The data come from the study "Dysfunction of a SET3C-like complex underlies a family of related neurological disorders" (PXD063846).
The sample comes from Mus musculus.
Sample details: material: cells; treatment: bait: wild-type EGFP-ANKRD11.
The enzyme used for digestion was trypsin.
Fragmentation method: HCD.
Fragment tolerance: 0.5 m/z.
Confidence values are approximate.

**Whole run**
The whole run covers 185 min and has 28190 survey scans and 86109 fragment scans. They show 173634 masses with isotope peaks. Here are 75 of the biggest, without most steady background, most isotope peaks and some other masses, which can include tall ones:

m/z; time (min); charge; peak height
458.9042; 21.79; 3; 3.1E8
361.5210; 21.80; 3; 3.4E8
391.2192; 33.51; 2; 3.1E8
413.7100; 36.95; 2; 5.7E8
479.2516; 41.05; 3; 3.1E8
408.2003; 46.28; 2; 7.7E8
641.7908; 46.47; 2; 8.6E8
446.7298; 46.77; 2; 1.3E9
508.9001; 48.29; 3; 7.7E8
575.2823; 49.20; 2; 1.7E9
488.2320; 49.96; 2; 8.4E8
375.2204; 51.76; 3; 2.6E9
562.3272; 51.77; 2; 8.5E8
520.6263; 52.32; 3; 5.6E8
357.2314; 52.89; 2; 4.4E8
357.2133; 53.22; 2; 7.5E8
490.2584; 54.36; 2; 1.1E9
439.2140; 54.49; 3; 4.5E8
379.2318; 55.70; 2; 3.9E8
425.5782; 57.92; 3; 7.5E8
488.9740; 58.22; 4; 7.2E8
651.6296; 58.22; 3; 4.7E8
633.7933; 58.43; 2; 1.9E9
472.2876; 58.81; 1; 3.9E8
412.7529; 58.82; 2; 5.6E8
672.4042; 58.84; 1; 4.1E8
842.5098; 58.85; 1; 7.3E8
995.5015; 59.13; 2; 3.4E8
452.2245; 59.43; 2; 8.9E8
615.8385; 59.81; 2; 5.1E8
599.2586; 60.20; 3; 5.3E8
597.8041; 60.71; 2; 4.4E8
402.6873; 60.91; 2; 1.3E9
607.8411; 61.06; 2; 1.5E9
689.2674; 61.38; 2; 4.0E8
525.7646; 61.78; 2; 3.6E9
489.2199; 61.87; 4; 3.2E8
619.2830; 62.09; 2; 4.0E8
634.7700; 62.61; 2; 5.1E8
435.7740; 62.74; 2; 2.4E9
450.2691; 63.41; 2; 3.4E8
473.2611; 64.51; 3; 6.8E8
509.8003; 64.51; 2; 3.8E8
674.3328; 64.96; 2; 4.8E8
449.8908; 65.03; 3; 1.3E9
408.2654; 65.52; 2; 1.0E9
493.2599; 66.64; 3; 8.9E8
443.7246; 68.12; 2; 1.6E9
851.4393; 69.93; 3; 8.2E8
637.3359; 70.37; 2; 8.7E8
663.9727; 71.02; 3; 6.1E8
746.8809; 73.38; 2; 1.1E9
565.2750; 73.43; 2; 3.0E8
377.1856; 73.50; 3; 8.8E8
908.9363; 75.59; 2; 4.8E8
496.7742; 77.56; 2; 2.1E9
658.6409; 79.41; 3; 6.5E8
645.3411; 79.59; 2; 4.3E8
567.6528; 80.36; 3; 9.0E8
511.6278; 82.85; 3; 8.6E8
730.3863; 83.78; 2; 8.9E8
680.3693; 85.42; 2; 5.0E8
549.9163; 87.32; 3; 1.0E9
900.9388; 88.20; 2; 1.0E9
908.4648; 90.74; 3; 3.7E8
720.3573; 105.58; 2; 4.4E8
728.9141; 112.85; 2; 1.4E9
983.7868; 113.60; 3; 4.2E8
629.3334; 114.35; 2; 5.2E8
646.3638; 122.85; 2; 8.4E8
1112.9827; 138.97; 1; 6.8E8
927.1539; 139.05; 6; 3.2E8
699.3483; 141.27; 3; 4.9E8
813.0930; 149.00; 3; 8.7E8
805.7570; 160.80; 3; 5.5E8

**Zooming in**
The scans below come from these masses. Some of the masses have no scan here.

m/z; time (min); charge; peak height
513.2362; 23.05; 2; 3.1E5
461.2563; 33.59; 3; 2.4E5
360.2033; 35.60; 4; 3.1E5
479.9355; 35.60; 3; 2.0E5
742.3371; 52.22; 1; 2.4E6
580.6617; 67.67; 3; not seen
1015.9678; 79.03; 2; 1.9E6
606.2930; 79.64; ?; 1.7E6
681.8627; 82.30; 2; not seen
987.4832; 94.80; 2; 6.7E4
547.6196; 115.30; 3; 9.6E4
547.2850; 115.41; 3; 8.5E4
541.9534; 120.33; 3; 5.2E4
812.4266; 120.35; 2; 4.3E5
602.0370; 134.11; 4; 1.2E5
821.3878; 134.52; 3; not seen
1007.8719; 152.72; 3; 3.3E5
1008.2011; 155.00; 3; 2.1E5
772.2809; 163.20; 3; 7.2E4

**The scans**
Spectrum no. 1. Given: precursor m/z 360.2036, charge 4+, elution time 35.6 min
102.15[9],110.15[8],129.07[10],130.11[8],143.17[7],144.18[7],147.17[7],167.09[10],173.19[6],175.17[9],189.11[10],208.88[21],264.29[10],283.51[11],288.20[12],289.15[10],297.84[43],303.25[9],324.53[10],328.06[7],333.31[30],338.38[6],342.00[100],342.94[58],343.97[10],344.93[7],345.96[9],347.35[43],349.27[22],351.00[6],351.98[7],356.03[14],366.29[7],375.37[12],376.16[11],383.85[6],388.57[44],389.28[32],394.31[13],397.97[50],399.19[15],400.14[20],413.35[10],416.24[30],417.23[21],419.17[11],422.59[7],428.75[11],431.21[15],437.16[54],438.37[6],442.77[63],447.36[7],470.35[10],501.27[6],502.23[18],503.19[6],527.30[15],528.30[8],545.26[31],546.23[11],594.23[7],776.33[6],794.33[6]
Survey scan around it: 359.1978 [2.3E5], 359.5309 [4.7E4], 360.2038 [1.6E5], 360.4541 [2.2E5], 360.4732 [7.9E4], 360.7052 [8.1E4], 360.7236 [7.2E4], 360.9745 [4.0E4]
Labelled peaks: 147.17 = y1, 303.25 = y2, 416.24 = y3, 208.88 = y3^2+, 545.26 = y4, 351.00 = b2, 594.23 = b4, 297.84 = b4^2+, 347.35 = b5^2+, 794.33 = b6, 397.97 = b6^2+, 129.07 = y1-H2O, 527.30 = y4-H2O, 776.33 = b6-H2O, 167.09 = a1, 437.16 = a3, 356.03 = p-H2O^4+, 546.23 = y4 isotope
Sequence: H[+57.0215]RNEVTVELRK
Estimated probability: 0.45
Other contenders: [+57.0215]-HRNEVTVELRK [0.25]
The peaks do not settle the modification site.

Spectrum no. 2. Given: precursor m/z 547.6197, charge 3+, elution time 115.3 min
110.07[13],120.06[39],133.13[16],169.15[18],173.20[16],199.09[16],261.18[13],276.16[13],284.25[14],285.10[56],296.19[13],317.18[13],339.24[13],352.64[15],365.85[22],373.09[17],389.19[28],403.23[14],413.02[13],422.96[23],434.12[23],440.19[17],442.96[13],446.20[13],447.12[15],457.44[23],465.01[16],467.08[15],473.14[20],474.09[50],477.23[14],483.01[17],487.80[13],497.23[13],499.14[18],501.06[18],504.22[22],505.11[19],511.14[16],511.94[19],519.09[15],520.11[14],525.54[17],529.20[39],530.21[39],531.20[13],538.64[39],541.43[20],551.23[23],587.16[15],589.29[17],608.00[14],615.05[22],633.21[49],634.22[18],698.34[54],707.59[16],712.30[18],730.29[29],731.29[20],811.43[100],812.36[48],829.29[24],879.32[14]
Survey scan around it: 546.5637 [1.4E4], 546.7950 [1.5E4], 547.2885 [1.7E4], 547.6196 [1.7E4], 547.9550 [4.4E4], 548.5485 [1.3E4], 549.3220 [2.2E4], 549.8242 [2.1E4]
Labelled peaks: 551.23 = y4, 276.16 = y4^2+, 698.34 = y5, 811.43 = y6, 504.22 = y8^2+, 261.18 = b2, 389.19 = b3, 633.21 = b5, 730.29 = b6, 365.85 = b6^2+, 829.29 = b7, 712.30 = b6-H2O, 541.43 = p-H2O^3+, 120.06 = immonium F, 634.22 = b5 isotope, 812.36 = y6 isotope
Sequence: M[+15.9949]LQEDPVLFQLYK via the M+1 peak
Estimated probability: 0.99

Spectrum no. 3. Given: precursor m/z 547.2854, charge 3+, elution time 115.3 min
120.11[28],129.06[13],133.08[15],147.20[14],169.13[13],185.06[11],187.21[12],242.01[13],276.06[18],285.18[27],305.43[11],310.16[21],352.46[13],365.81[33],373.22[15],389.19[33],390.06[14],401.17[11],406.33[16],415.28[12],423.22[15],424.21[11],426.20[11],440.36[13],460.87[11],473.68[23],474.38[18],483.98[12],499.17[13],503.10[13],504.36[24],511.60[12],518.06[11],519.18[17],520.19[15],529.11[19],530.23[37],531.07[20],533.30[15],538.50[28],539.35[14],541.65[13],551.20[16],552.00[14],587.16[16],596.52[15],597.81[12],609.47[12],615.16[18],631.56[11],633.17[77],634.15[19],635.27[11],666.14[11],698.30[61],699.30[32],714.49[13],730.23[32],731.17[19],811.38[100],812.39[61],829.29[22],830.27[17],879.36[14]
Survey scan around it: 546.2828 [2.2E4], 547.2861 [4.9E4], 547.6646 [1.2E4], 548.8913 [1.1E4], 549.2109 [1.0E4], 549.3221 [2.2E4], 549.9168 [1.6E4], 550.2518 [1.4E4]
Labelled peaks: 310.16 = y2, 423.22 = y3, 551.20 = y4, 698.30 = y5, 811.38 = y6, 504.36 = y8^2+, 389.19 = b3, 518.06 = b4, 633.17 = b5, 730.23 = b6, 365.81 = b6^2+, 829.29 = b7, 415.28 = b7^2+, 609.47 = b10^2+, 129.06 = y1-H2O, 615.16 = b5-H2O, 406.33 = y6^2+ or b7-H2O^2+, 634.15 = b5 isotope, 699.30 = y5 isotope, 731.17 = b6 isotope, 812.39 = y6 isotope
Sequence: M[+15.9949]LQEDPVLFQLYK
Estimated probability: 0.99

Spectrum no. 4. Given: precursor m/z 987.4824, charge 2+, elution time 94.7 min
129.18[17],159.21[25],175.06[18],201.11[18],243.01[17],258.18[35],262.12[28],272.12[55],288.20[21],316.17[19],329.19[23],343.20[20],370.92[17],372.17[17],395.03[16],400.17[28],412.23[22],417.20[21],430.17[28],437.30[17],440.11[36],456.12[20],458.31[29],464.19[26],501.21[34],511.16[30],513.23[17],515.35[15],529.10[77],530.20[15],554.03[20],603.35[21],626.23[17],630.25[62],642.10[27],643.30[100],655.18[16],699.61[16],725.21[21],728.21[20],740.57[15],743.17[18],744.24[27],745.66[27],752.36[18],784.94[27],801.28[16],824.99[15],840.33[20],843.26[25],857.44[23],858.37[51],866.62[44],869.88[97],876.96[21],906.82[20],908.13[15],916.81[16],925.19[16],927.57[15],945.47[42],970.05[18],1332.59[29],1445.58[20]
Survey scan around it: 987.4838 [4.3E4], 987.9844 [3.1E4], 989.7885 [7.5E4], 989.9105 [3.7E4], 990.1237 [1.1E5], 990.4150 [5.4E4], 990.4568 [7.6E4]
Labelled peaks: 175.06 = y1, 288.20 = y2, 417.20 = y3, 643.30 = y5, 744.24 = y6, 801.28 = y7, 858.37 = y8, 945.47 = y9, 1332.59 = y13, 1445.58 = y14, 201.11 = b2, 272.12 = b3, 458.31 = b4, 529.10 = b5, 642.10 = b6, 743.17 = b7, 857.44 = b8, 400.17 = y3-NH3, 626.23 = y5-NH3, 440.11 = b4-H2O, 511.16 = b5-H2O, 725.21 = b7-H2O, 430.17 = a4, 501.21 = a5, 840.33 = b8-NH3 or y8-H2O, 159.21 = immonium W, 530.20 = b5 isotope
Sequence: EAAWAITNATSGGTPEQ[+0.9840]IR
Estimated probability: 0.98

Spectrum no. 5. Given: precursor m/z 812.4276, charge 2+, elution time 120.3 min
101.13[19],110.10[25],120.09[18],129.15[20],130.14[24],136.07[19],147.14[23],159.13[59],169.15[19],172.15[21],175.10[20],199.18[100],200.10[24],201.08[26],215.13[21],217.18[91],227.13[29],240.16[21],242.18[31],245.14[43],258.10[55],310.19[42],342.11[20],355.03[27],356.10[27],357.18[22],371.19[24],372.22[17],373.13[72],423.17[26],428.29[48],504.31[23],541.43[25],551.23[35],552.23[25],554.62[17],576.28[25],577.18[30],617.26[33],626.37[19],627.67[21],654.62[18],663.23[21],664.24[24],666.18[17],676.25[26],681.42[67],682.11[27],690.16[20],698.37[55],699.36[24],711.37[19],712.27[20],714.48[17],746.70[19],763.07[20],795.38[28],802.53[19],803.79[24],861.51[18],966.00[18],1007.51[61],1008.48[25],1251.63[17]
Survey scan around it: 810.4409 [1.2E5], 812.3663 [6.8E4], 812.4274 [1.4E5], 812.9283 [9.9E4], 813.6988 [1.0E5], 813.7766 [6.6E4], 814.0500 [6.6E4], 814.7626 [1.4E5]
Compared with scan 3, the neutral mass is about 15.99 Da lighter. Shared peaks include scan 3's y2, y3, y4, y5 and y8^2+. Shifted by that mass: that scan's b3 to 373.13, b5 to 617.26.
Labelled peaks: 147.14 = y1, 310.19 = y2, 423.17 = y3, 551.23 = y4, 698.37 = y5, 1007.51 = y8, 504.31 = y8^2+, 1251.63 = y10, 626.37 = y10^2+, 245.14 = b2, 373.13 = b3, 617.26 = b5, 129.15 = y1-H2O, 130.14 = y1-NH3, 227.13 = b2-H2O, 795.38 = b7-H2O, 217.18 = a2, 681.42 = y11-H2O^2+ or y5-NH3, 120.09 = immonium F, 136.07 = immonium Y, 699.36 = y5 isotope, 1008.48 = y8 isotope
Sequence: MLQEDPVLFQLYK
Estimated probability: 0.99

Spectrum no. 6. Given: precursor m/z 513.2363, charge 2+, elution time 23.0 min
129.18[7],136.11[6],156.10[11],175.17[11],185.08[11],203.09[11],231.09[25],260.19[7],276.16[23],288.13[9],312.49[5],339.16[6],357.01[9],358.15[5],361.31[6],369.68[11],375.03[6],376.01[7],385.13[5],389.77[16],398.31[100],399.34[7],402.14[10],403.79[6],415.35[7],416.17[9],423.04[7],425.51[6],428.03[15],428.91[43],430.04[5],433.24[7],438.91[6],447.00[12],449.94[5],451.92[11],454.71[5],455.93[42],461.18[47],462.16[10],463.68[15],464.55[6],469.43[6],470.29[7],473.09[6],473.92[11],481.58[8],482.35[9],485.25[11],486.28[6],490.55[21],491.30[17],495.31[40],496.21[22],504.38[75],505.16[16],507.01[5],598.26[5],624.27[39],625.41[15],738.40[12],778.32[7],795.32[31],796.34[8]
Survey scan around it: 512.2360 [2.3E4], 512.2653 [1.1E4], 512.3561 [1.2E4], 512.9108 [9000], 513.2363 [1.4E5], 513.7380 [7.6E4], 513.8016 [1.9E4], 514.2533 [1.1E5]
Labelled peaks: 175.17 = y1, 276.16 = y2, 461.18 = y3, 624.27 = y4, 738.40 = y5, 369.68 = y5^2+, 795.32 = y6, 398.31 = y6^2+, 455.93 = y7^2+, 231.09 = b2, 288.13 = b3, 402.14 = b4, 778.32 = y6-NH3, 385.13 = b4-NH3, 203.09 = a2, 260.19 = a3, 504.38 = p-H2O^2+, 136.11 = immonium Y, 462.16 = y3 isotope, 625.41 = y4 isotope, 796.34 = y6 isotope
Sequence: DDGNYK[+57.0215]TR
Estimated probability: 0.75

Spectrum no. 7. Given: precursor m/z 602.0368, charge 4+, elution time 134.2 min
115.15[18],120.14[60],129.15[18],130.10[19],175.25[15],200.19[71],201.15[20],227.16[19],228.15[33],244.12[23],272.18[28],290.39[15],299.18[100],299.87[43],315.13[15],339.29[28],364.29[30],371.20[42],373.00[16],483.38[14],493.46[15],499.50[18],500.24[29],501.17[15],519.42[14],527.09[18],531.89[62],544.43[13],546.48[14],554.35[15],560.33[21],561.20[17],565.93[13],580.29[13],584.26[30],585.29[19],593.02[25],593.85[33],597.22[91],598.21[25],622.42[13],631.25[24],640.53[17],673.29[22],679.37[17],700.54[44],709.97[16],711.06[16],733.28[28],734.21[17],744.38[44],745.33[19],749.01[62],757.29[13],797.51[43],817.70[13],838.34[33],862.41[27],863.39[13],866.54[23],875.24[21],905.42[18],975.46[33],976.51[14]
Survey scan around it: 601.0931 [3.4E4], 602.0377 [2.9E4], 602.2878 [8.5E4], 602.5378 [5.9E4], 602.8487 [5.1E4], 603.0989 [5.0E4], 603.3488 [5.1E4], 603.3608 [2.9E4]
Labelled peaks: 175.25 = y1, 272.18 = y2, 371.20 = y3, 500.24 = y4, 597.22 = y5, 299.18 = y5^2+, 679.37 = y11^2+, 817.70 = y13^2+, 875.24 = y14^2+, 115.15 = b2, 244.12 = b3, 315.13 = b4, 709.97 = b13^2+, 580.29 = y5-NH3, 527.09 = b6-NH3, 120.14 = immonium F, 598.21 = y5 isotope
Sequence: GGEADNLDEFLKEFENPEVPR
Estimated probability: 0.99

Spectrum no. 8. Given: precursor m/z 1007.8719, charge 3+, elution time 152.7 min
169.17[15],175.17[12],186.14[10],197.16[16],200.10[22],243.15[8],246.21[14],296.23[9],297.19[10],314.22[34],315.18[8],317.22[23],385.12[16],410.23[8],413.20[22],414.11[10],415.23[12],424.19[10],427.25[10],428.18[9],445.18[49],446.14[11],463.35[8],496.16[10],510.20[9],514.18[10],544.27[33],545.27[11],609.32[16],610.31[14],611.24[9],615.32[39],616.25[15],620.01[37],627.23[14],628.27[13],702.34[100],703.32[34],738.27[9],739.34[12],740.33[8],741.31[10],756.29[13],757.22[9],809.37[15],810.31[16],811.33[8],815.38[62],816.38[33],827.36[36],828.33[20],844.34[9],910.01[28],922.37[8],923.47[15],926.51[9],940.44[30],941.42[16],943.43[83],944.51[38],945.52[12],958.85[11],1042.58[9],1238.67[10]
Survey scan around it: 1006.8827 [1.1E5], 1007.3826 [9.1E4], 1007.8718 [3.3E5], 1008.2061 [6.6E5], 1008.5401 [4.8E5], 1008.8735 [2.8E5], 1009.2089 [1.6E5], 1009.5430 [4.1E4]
Labelled peaks: 175.17 = y1, 246.21 = y2, 317.22 = y3, 445.18 = y4, 544.27 = y5, 615.32 = y6, 702.34 = y7, 815.38 = y8, 943.43 = y9, 1042.58 = y10, 1238.67 = y12, 620.01 = y12^2+, 200.10 = b2, 413.20 = b4, 514.18 = b5, 627.23 = b6, 756.29 = b7, 827.36 = b8, 940.44 = b9, 496.16 = b5-H2O, 609.32 = b6-H2O, 738.27 = b7-H2O, 739.34 = b7-NH3, 809.37 = b8-H2O, 810.31 = b8-NH3, 922.37 = b9-H2O, 923.47 = b9-NH3, 314.22 = b3 or b6^2+, 446.14 = y4 isotope, 545.27 = y5 isotope, 616.25 = y6 isotope, 703.32 = y7 isotope, 811.33 = b8-NH3 isotope, 816.38 = y8 isotope, 941.42 = b9 isotope, 944.51 = y9 isotope
Sequence: AQNVTLEAILQNATSDNPVVQLSAVQAAR
Estimated probability: 0.99

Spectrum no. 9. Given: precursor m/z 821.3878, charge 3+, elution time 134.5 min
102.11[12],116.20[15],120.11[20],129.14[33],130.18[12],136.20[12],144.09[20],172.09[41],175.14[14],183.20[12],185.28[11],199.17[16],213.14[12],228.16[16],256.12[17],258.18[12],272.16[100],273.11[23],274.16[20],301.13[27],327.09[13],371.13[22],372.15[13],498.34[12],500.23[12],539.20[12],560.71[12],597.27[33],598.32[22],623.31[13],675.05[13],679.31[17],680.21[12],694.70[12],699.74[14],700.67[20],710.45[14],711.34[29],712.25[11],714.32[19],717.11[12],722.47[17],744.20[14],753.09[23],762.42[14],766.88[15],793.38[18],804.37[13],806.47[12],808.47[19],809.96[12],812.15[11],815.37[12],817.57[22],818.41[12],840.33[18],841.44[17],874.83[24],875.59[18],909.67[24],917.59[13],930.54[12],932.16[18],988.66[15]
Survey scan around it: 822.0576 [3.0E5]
Against scan 7, this peptide measures about 57.02 Da heavier. Shared peaks include that scan's y1, y2, y3, y4, y5, y11^2+, y13^2+ and y14^2+. Moved by the same mass: that scan's b2 to 172.09, b3 to 301.13.
Labelled peaks: 175.14 = y1, 272.16 = y2, 371.13 = y3, 500.23 = y4, 597.27 = y5, 711.34 = y6, 840.33 = y7, 623.31 = y10^2+, 679.31 = y11^2+, 753.09 = y12^2+, 817.57 = y13^2+, 874.83 = y14^2+, 988.66 = y16^2+, 172.09 = b2, 301.13 = b3, 714.32 = b7, 144.09 = a2, 815.37 = p-H2O^3+, 120.11 = immonium F, 712.25 = y6 isotope
Sequence: [+57.0215]-GGEADNLDEFLKEFENPEVPR
Estimated probability: 0.75

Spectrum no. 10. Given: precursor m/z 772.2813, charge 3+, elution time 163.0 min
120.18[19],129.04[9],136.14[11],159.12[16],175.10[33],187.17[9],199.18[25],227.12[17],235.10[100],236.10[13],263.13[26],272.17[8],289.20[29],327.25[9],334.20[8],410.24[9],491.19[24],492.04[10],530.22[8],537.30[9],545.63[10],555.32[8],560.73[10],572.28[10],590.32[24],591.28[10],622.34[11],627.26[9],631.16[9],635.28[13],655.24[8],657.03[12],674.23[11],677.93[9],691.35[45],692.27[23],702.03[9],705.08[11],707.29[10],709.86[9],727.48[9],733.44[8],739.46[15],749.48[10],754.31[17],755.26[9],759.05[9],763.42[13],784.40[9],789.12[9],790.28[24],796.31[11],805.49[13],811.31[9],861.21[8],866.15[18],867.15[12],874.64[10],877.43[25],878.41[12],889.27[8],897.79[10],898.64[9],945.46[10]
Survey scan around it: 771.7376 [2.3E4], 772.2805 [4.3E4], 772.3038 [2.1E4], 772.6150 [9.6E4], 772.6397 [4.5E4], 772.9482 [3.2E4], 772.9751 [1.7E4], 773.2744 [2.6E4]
Labelled peaks: none
Sequence: unknown

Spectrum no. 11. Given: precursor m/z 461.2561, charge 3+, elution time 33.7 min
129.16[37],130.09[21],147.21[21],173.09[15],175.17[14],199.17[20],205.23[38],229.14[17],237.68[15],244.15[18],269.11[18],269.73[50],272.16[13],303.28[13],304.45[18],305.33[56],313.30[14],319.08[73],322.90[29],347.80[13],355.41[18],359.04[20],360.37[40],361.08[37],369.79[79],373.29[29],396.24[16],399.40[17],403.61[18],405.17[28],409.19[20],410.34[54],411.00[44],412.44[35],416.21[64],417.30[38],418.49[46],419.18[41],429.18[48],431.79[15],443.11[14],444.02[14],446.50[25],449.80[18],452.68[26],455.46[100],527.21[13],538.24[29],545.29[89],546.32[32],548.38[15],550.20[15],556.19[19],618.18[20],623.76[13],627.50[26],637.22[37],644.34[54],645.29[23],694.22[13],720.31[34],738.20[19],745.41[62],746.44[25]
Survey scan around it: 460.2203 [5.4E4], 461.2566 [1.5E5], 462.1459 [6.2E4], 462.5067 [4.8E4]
Labelled peaks: 303.28 = y2, 416.21 = y3, 545.29 = y4, 644.34 = y5, 745.41 = y6, 373.29 = y6^2+, 409.19 = b3, 205.23 = b3^2+, 538.24 = b4, 269.73 = b4^2+, 637.22 = b5, 319.08 = b5^2+, 738.20 = b6, 369.79 = b6^2+, 419.18 = b7^2+, 618.18 = b10^2+, 322.90 = y5^2+ or b8^3+, 455.46 = p-H2O^3+, 546.32 = y4 isotope, 645.29 = y5 isotope, 746.44 = y6 isotope
Sequence: HRN[+0.9840]EVTVELRK
Estimated probability: 0.95

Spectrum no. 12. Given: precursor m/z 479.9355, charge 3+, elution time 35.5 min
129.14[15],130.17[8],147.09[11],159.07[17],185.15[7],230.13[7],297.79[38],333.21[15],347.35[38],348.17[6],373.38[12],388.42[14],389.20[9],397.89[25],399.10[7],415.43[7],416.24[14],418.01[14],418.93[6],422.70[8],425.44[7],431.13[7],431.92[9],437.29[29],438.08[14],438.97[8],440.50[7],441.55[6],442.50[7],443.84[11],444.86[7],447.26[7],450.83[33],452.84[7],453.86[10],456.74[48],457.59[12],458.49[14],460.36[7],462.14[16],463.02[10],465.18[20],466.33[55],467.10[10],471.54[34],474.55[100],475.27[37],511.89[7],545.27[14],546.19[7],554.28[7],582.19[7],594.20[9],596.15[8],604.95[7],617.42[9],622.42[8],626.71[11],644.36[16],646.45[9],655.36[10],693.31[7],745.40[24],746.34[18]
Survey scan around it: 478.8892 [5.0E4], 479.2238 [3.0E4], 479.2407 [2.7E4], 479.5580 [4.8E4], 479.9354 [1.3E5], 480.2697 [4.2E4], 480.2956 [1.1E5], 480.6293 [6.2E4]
Compared with scan 11, the neutral mass is about 56.04 Da heavier. The peaks in common include that scan's y3, y4, y5, y6 and y6^2+. Moved by the same mass, divided by the ion's charge: scan 11's b3 to 465.18, b4 to 594.20, b4^2+ to 297.79, b5 to 693.31, b5^2+ to 347.35.
Labelled peaks: 147.09 = y1, 416.24 = y3, 545.27 = y4, 644.36 = y5, 745.40 = y6, 373.38 = y6^2+, 422.70 = y7^2+, 622.42 = y10^2+, 465.18 = b3, 594.20 = b4, 297.79 = b4^2+, 693.31 = b5, 347.35 = b5^2+, 397.89 = b6^2+, 511.89 = b8^2+, 646.45 = b10^2+, 333.21 = b2-H2O
Sequence: H[+57.0215]RNEVTVELRK
Estimated probability: 0.60
Other contenders: [+57.0215]-HRNEVTVELRK [0.25]
The peaks do not settle the modification site.

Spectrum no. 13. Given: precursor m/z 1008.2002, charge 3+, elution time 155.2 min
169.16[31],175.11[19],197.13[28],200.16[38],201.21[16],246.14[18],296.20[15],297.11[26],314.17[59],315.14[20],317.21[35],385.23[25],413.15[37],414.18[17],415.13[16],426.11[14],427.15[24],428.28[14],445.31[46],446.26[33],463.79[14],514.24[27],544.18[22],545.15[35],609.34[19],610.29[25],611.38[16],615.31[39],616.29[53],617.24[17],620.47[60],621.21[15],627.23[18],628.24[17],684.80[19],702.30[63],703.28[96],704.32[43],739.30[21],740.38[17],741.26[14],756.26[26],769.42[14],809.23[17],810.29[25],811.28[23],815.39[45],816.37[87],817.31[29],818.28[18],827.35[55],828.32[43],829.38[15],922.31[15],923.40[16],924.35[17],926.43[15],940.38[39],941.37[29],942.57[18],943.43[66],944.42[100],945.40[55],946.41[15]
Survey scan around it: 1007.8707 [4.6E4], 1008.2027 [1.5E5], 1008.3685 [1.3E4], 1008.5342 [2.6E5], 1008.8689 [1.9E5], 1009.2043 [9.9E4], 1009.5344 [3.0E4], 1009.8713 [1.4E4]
Labelled peaks: 175.11 = y1, 246.14 = y2, 317.21 = y3, 445.31 = y4, 544.18 = y5, 615.31 = y6, 702.30 = y7, 815.39 = y8, 944.42 = y9, 620.47 = y12^2+, 200.16 = b2, 314.17 = b3, 413.15 = b4, 514.24 = b5, 627.23 = b6, 756.26 = b7, 827.35 = b8, 940.38 = b9, 427.15 = y4-H2O, 926.43 = y9-H2O, 297.11 = b3-NH3, 610.29 = b6-NH3, 739.30 = b7-NH3, 810.29 = b8-NH3, 923.40 = b9-NH3, 941.37 = b9 isotope, 945.40 = y9 isotope
Sequence: AQNVTLEAILQNATSDNPVVQ[+0.9840]LSAVQAAR
Estimated probability: 0.30
Other contenders: AQNVTLEAILQN[+0.9840]ATSDNPVVQLSAVQAAR [0.25]; AQNVTLEAILQ[+0.9840]NATSDNPVVQLSAVQAAR [0.15]; AQNVTLEAILQNATSDNPVVQLSAVQ[+0.9840]AAR [0.10]
The peaks do not settle the modification site.

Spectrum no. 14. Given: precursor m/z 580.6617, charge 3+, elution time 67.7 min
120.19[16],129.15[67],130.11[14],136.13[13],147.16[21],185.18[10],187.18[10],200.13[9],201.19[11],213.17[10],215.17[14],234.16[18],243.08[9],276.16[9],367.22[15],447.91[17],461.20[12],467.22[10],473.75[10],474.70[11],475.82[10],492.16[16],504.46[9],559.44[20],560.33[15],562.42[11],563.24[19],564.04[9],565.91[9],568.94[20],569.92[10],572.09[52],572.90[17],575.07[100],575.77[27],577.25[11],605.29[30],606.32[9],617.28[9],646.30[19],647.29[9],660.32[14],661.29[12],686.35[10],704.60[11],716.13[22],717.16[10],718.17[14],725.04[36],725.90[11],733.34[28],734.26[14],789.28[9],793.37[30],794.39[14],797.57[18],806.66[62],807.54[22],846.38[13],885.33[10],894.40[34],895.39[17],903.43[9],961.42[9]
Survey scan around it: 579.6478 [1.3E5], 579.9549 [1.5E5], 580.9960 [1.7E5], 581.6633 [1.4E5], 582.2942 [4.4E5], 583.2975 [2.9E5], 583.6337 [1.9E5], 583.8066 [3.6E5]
Labelled peaks: 234.16 = y2, 461.20 = y4, 646.30 = y5, 793.37 = y6, 894.40 = y7, 447.91 = y7^2+, 504.46 = y8^2+, 660.32 = y11^2+, 725.04 = y12^2+, 806.66 = y13^2+, 492.16 = b4, 605.29 = b5, 733.34 = b6, 367.22 = b6^2+, 846.38 = b7, 474.70 = b8^2+, 704.60 = b11^2+, 129.15 = y1-H2O, 577.25 = a5, 797.57 = b13^2+ or y13-H2O^2+, 136.13 = immonium Y, 606.32 = b5 isotope, 647.29 = y5 isotope, 734.26 = b6 isotope, 794.39 = y6 isotope, 895.39 = y7 isotope
Sequence: KYEAIQLTFK[+57.0215]QVSK
Estimated probability: 0.90

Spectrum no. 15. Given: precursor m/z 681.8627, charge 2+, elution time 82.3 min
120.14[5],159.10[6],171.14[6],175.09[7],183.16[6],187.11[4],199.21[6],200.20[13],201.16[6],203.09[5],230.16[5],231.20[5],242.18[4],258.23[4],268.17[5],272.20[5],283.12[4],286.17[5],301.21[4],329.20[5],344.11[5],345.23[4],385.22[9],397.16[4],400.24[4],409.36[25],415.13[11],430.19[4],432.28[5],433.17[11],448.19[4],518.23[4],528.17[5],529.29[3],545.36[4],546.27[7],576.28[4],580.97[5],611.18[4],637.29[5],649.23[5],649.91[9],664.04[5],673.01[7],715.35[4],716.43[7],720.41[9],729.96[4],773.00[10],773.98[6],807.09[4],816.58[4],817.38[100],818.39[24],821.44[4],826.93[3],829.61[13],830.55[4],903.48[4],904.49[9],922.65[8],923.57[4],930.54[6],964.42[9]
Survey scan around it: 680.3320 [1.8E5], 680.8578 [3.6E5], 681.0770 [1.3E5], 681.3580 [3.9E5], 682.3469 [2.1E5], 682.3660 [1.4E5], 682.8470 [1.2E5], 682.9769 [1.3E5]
Labelled peaks: 175.09 = y1, 409.36 = y8^2+, 904.49 = y9, 242.18 = b2, 329.20 = b3, 286.17 = y2-NH3, 301.21 = a3, 430.19 = a4, 817.38 = y8 or b9
Sequence: LQSESASGGKNKR via the M+1 peak
Estimated probability: 0.60

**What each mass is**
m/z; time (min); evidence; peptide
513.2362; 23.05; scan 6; DDGNYK[+57.0215]TR (uncertain)
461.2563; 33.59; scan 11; HRN[+0.9840]EVTVELRK
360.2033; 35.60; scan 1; H[+57.0215]RNEVTVELRK (only a guess)
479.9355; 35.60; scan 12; H[+57.0215]RNEVTVELRK (site uncertain)
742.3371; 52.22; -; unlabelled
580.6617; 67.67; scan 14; KYEAIQLTFK[+57.0215]QVSK
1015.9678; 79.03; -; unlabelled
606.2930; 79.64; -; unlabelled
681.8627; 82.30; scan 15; LQSESASGGKNKR via the M+1 peak (uncertain)
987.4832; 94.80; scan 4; EAAWAITNATSGGTPEQ[+0.9840]IR
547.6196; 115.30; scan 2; M[+15.9949]LQEDPVLFQLYK via the M+1 peak
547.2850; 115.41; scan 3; M[+15.9949]LQEDPVLFQLYK
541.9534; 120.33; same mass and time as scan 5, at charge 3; MLQEDPVLFQLYK
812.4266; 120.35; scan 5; MLQEDPVLFQLYK
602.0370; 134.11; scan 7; GGEADNLDEFLKEFENPEVPR
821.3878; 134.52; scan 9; [+57.0215]-GGEADNLDEFLKEFENPEVPR (uncertain)
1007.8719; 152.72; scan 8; AQNVTLEAILQNATSDNPVVQLSAVQAAR
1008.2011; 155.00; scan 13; AQNVTLEAILQNATSDNPVVQ[+0.9840]LSAVQAAR (only a guess)
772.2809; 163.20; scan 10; unlabelled